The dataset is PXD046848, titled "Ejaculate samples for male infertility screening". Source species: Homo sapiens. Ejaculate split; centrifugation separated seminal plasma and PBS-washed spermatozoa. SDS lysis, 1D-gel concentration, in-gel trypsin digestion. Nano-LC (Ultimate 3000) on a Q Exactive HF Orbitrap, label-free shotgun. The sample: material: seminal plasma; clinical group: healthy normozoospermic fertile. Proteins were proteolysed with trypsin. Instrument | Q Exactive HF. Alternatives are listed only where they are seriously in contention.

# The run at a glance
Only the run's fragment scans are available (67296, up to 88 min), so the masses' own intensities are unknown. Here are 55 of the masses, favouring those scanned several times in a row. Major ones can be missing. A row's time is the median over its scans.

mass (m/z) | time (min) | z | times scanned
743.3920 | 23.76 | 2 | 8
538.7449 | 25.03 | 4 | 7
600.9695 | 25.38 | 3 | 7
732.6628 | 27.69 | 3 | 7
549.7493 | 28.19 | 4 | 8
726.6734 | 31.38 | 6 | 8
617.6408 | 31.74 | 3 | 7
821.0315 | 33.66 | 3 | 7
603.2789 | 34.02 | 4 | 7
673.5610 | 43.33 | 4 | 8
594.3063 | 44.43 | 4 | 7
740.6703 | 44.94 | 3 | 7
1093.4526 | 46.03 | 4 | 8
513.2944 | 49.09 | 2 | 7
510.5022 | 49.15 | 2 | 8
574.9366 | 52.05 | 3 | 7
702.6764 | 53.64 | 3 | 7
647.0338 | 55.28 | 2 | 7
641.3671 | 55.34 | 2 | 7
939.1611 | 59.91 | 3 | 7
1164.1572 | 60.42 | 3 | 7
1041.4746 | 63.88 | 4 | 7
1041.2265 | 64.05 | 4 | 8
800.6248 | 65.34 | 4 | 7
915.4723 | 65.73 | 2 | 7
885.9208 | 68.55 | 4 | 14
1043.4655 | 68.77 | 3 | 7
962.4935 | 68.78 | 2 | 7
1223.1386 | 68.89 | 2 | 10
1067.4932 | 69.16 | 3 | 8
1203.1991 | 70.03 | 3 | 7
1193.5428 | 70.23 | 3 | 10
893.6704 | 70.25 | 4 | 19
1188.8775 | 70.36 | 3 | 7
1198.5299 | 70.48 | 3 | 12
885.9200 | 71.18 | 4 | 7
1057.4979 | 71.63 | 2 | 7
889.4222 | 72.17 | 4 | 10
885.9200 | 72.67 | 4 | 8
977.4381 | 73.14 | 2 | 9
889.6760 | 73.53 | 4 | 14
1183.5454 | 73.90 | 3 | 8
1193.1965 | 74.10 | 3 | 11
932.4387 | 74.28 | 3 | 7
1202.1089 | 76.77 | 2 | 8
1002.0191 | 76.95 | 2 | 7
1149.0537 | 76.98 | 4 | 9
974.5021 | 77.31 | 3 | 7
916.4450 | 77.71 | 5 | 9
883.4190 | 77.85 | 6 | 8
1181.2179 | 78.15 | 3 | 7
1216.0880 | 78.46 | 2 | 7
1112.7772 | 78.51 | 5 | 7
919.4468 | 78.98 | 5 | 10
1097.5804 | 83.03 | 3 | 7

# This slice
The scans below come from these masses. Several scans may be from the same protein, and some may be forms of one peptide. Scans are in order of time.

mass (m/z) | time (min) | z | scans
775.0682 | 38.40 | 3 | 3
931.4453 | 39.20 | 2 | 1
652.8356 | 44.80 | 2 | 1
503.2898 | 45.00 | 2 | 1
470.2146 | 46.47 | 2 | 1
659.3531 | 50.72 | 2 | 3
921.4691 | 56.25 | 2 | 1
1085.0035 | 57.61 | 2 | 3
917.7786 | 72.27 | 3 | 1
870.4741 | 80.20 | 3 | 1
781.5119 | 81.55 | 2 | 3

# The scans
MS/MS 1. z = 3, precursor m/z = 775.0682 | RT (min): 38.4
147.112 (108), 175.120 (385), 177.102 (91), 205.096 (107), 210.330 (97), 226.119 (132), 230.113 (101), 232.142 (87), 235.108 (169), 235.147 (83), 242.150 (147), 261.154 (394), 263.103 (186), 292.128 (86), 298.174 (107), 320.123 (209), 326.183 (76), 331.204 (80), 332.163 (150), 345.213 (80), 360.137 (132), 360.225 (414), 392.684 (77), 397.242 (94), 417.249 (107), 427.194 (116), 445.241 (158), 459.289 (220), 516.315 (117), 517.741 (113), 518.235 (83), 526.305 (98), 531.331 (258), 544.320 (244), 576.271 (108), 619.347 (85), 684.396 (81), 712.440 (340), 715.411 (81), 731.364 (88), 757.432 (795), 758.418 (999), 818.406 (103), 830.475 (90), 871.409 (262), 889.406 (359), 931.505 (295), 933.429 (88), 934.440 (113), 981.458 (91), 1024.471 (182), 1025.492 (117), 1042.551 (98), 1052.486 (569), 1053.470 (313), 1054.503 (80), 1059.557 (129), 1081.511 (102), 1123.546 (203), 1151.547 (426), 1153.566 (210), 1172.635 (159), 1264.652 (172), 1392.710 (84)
Peak annotations:
1052.486 → y9
1151.547 → y10
175.120 → y1
1264.652 → y11
1172.635 → b10
1059.557 → b9
517.741 → y9-H2O++
576.271 → y10++
205.096 → y3++
818.406 → y14++
518.235 → y9-NH3++
Proposed peptides: {"[+42.0106]-KLTDSTKGWIVWAALDSSM[+15.9949]R": 0.70, "K[+42.0106]LTDSTKGWIVWAALDSSM[+15.9949]R": 0.15, "KLTDSTK[+42.0106]GWIVWAALDSSM[+15.9949]R": 0.05}
Positional isomers that this scan does not fully resolve.

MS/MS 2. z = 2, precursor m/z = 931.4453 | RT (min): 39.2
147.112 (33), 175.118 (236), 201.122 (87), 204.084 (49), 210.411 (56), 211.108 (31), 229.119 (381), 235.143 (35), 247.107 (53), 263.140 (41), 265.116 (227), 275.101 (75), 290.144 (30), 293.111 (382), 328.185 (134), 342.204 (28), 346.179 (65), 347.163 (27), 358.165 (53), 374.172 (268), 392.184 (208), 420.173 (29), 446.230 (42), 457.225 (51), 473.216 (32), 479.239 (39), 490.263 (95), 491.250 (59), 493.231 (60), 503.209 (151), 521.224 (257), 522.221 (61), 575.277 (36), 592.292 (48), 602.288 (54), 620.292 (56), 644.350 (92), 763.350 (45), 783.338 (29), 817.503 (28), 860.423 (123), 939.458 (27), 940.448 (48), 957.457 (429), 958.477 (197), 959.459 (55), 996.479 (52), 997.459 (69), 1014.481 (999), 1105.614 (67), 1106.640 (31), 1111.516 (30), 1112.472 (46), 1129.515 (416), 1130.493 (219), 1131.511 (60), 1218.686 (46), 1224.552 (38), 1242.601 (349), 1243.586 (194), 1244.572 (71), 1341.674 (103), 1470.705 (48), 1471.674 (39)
Peak annotations:
1014.481 → y10
957.457 → y9
1129.515 → y11
293.111 → b2
229.119 → int(VE)
1242.601 → y12
374.172 → b3-H2O
521.224 → b4
175.118 → y1
265.116 → a2
392.184 → b3
1243.586 → b12
503.209 → b4-H2O
328.185 → int(VEV)
860.423 → y8
1341.674 → y13
490.263 → y4
201.122 → int(SL)
275.101 → b2-H2O
997.459 → y10-NH3
493.231 → a4
491.250 → int(YVEV)
620.292 → b5
602.288 → b5-H2O
996.479 → y10-H2O
1470.705 → y14
940.448 → y9-NH3
1112.472 → y11-NH3
763.350 → y7
263.140 → int(YV)
479.239 → y9++
235.143 → int(YV-CO)
211.108 → int(VE-H2O)
1111.516 → y11-H2O
290.144 → y2
342.204 → int(EVL)
939.458 → y9-H2O
Proposed peptides: {"EYVEVLDGPPGSESLDR": 0.99}

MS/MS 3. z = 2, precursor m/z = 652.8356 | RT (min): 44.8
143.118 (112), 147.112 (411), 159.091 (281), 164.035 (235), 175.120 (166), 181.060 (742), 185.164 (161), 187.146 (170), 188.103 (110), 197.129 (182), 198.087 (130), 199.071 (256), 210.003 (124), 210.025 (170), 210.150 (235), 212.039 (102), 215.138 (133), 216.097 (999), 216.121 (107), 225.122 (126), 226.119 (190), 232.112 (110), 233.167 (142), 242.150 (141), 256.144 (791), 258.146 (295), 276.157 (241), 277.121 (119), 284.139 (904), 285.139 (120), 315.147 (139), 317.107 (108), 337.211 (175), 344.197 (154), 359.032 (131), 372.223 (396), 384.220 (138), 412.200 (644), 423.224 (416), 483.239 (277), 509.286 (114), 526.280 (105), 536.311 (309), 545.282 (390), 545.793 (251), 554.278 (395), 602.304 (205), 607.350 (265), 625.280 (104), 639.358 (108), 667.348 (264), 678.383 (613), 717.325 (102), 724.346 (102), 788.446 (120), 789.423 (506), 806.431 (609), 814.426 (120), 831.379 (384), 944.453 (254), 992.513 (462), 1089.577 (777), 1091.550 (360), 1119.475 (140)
Peak annotations:
216.097 → b2
284.139 → int(PW)
256.144 → int(PW-CO)
1089.577 → y9
412.200 → int(QPW)
678.383 → y6
806.431 → y7
789.423 → y7-NH3
992.513 → y8
423.224 → y3
147.112 → y1
545.282 → y9++
536.311 → y4
258.146 → y2-H2O
159.091 → immonium W
483.239 → int(PWQA)
607.350 → y5
199.071 → b2-NH3
276.157 → y2
226.119 → int(QP)
315.147 → int(WQ)
198.087 → b2-H2O
277.121 → int(FE)
188.103 → a2
Proposed peptides: {"SQPWQAALFEK": 0.99}

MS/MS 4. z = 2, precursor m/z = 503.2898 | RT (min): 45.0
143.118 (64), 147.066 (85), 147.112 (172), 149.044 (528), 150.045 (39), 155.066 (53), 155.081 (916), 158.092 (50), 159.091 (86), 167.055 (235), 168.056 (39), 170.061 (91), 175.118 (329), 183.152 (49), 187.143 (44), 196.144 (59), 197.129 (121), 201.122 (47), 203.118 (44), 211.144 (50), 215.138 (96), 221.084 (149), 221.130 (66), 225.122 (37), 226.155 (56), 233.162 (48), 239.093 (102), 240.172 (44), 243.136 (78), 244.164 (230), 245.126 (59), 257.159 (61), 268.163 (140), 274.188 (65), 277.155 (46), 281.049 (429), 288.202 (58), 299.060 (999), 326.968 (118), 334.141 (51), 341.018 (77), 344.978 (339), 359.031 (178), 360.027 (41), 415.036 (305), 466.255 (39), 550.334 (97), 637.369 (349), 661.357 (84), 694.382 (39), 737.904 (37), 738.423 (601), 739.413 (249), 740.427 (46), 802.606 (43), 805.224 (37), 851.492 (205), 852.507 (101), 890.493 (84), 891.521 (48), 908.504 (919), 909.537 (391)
Peak annotations:
908.504 → y8
155.081 → b2
738.423 → y6
637.369 → y5
175.118 → y1
851.492 → y7
268.163 → b3
550.334 → y4
890.493 → y8-H2O
274.188 → y2
257.159 → y2-NH3
158.092 → y1-NH3
240.172 → a3
Proposed peptides: {"PGLTSYLVR": 0.99}

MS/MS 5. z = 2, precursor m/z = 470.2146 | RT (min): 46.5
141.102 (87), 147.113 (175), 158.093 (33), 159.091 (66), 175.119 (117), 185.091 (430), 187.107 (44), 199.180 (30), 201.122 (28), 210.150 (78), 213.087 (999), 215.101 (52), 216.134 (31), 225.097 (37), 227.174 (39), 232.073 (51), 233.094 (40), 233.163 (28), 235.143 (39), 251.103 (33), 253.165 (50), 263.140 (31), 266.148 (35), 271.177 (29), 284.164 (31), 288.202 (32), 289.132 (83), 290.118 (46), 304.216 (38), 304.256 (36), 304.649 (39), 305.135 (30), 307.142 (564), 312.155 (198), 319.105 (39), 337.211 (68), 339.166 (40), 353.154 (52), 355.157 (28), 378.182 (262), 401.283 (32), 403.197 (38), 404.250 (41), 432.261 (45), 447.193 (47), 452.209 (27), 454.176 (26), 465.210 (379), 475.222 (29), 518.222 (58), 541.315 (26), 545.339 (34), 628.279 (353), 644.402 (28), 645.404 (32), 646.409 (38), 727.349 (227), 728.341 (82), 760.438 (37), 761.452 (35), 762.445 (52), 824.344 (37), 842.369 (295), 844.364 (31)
Peak annotations:
213.087 → b2
307.142 → y2
185.091 → a2
465.210 → y4
628.279 → y5
842.369 → y7
378.182 → y3
727.349 → y6
312.155 → b3
147.113 → y1
289.132 → y2-H2O
215.101 → int(DV)
232.073 → int(AC[+57.0215])
447.193 → y4-H2O
290.118 → y2-NH3
187.107 → int(DV-CO)
233.094 → int(YS-H2O)
319.105 → int(SAC[+57.0215])
235.143 → int(VY-CO)
251.103 → int(YS)
284.164 → a3
263.140 → int(VY)
475.222 → b4
Proposed peptides: {"PDVYSAC[+57.0215]K": 0.99}

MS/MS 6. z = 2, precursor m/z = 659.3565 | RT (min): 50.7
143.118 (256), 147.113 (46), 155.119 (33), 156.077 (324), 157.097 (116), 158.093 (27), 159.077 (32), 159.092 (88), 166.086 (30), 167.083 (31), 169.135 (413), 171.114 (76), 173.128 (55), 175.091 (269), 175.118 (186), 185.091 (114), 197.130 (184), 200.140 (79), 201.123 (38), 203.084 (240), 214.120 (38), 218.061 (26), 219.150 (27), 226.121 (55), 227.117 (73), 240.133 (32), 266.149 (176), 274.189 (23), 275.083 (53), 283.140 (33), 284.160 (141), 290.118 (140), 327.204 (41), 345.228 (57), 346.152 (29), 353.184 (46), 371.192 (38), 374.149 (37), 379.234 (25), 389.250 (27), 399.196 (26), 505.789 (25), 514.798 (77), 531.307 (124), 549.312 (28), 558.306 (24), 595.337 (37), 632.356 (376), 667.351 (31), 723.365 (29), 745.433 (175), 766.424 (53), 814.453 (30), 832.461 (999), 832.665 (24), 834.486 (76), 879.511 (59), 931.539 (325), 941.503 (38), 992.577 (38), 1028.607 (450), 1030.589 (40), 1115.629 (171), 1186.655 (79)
Peak annotations:
832.461 → y7
1028.607 → y9
169.135 → int(PV-CO)
632.356 → y5
931.539 → y8
175.091 → a2
143.118 → int(AV-CO)
203.084 → b2
175.118 → y1
197.130 → int(PV)
266.149 → int(SPV-H2O)
745.433 → y6
1115.629 → y10
284.160 → int(SPV)
290.118 → b3
531.307 → y4
157.097 → int(SP-CO)
185.091 → int(SP)
159.092 → immonium W
1186.655 → y11
514.798 → y9++
171.114 → int(AV)
345.228 → y3
173.128 → int(SI-CO)
201.123 → int(SI)
371.192 → int(SPVS)
159.077 → int(AS)
167.083 → int(SP-H2O)
814.453 → y7-H2O
549.312 → y10-H2O++
158.093 → y1-NH3
505.789 → y9-H2O++
558.306 → y10++
274.189 → y2
Proposed peptides: {"MASPVSITWAVR": 0.99}

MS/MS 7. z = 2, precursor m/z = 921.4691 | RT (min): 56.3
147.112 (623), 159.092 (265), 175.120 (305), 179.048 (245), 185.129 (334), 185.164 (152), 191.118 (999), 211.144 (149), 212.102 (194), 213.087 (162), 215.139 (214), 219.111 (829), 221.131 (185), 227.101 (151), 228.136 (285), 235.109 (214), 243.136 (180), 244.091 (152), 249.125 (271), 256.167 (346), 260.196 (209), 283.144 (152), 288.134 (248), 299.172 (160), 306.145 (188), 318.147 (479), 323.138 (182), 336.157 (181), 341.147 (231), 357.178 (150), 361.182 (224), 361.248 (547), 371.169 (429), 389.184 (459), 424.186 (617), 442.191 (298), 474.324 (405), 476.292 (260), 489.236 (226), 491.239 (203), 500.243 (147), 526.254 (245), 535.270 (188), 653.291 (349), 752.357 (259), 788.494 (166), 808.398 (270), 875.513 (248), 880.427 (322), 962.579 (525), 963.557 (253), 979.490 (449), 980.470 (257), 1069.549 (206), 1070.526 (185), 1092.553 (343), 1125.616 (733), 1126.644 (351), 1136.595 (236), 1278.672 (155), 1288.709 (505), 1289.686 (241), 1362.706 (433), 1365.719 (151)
Peak annotations:
191.118 → a2
219.111 → b2
1125.616 → y10
147.112 → y1
361.248 → y3
318.147 → int(FST-H2O)
389.184 → b4-H2O
474.324 → y4
875.513 → y8
288.134 → b3-H2O
260.196 → y2
306.145 → b3
336.157 → int(FST)
788.494 → y7
Proposed peptides: {"AFSTFYYSSSNIITIK": 0.99}

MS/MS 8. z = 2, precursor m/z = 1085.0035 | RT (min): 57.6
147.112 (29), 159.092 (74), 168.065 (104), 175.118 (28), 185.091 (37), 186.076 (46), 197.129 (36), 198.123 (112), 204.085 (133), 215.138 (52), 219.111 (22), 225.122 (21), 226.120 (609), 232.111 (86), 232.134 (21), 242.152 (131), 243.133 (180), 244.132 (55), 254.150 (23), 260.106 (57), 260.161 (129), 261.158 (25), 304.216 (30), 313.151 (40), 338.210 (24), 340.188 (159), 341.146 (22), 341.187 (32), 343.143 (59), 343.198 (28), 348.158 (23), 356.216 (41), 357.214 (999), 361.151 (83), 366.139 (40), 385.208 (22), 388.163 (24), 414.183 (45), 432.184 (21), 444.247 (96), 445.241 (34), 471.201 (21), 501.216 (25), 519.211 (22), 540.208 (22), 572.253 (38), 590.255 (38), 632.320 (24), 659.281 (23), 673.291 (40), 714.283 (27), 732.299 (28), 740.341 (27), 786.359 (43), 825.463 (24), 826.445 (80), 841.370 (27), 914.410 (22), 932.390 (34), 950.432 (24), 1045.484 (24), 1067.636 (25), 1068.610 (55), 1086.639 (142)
Peak annotations:
357.214 → y3
226.120 → int(PQ)
243.133 → y2-NH3
340.188 → y3-NH3
260.161 → y2
198.123 → int(PQ-CO)
444.247 → y4
232.111 → a2
361.151 → b3
159.092 → immonium W
343.143 → b3-H2O
260.106 → b2
414.183 → b4-H2O
313.151 → int(SPQ)
572.253 → b6-H2O
590.255 → b6
185.091 → int(SP)
932.390 → b9-H2O
1045.484 → b10-H2O
632.320 → y6
388.163 → int(SGWG)
659.281 → b7-H2O
471.201 → b5-H2O
432.184 → b4
Proposed peptides: {"C[+57.0215]VTAGTSC[+57.0215]LISGWGSTSSPQL": 0.90}

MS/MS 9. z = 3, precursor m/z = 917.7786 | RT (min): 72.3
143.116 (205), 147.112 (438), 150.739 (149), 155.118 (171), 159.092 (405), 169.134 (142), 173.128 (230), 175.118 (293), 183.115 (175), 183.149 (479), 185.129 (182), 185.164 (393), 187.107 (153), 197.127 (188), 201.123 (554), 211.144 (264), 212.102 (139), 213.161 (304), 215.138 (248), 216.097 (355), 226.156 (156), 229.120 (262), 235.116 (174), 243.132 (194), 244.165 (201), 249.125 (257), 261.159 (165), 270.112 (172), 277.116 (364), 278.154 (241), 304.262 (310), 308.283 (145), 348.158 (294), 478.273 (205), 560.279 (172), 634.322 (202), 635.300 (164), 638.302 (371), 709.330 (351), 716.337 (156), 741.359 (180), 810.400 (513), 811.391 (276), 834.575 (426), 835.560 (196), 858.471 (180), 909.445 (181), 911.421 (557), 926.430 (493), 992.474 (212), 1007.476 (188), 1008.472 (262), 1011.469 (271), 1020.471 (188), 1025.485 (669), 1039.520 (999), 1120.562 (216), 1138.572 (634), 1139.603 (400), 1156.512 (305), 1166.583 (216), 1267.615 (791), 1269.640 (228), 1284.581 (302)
Peak annotations:
1039.520 → b10
1267.615 → b12
1025.485 → y9
1138.572 → b11
911.421 → y8
201.123 → int(LS)
810.400 → y7
926.430 → b9
147.112 → y1
185.164 → int(LV-CO)
638.302 → y5
277.116 → b2
216.097 → int(NT)
709.330 → y6
1156.512 → y10
213.161 → int(LV)
1284.581 → y12
348.158 → b3
229.120 → int(VE)
249.125 → a2
215.138 → int(EL-CO)
278.154 → y2
173.128 → int(LS-CO)
1120.562 → b11-H2O
478.273 → y4
634.322 → b12++
243.132 → int(EL)
1007.476 → y9-H2O
185.129 → int(AL)
Proposed peptides: {"FEALAAHDALVELSGAMNTTAC[+57.0215]SLMK": 0.99}

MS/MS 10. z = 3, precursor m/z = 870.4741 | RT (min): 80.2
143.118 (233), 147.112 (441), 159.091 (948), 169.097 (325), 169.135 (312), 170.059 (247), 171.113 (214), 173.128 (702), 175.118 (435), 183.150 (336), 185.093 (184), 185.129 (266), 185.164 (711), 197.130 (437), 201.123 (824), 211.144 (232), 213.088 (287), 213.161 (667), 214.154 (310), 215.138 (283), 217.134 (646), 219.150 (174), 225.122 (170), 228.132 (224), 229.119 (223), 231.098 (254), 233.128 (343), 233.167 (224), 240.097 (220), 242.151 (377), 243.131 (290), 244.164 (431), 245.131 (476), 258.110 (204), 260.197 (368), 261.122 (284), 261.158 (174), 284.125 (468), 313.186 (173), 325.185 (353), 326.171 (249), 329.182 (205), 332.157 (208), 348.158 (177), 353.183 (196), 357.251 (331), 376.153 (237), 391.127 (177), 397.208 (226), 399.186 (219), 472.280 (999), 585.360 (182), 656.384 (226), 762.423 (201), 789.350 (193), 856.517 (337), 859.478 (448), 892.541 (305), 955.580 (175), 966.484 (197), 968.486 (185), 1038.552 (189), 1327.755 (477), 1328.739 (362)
Peak annotations:
472.280 → y4
159.091 → immonium W
284.125 → int(PGE)
147.112 → y1
260.197 → y2
325.185 → int(LNP)
856.517 → y8
213.088 → b2-H2O
231.098 → b2
326.171 → int(IPD)
397.208 → int(PGEI)
228.132 → y4-NH3++
789.350 → b6
585.360 → y5
391.127 → b3
955.580 → y9
Proposed peptides: {"TEC[+57.0215]VWIIELNPGEIVTVAIPDLK": 0.90}

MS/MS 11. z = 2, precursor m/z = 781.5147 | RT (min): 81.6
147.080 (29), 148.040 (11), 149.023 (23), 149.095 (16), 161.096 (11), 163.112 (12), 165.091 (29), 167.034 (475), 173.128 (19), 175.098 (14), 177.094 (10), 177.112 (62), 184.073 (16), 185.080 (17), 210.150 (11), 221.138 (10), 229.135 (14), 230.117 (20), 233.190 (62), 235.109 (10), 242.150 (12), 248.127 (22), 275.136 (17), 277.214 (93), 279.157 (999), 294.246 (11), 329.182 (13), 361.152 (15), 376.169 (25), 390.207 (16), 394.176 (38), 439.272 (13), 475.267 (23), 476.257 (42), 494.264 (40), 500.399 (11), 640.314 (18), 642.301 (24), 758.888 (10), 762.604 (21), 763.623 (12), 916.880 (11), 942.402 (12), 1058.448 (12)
Peak annotations: none made
Proposed peptides: not identified

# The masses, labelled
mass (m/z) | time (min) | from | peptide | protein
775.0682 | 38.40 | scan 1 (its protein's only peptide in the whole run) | [+42.0106]-KLTDSTKGWIVWAALDSSM[+15.9949]R (site uncertain) | PAN3 (rests on one peptide)
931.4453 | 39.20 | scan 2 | EYVEVLDGPPGSESLDR | SPADH
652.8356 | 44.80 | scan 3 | SQPWQAALFEK | KLK11
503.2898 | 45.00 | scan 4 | PGLTSYLVR | LCN2
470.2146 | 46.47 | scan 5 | PDVYSAC[+57.0215]K | GLO1
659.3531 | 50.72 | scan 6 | MASPVSITWAVR | KLK11
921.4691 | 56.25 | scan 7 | AFSTFYYSSSNIITIK | SPADH
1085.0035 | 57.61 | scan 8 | C[+57.0215]VTAGTSC[+57.0215]LISGWGSTSSPQL | KLK11
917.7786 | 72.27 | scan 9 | FEALAAHDALVELSGAMNTTAC[+57.0215]SLMK | FH
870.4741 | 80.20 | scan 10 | TEC[+57.0215]VWIIELNPGEIVTVAIPDLK | SPADH
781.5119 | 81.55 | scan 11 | not assigned | -

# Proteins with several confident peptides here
- Scans 2, 7 and 10: 3 peptides of CUB domain-containing protein (SPADH, A0A494C103). These scans cover residues 49-71, 78-94 and 98-113 of its 137 residues.
- Scans 3, 6 and 8: 3 peptides of Kallikrein-11 (KLK11, Q9UBX7). These scans cover residues 64-74, 148-159 and 167-187 of its 282 residues.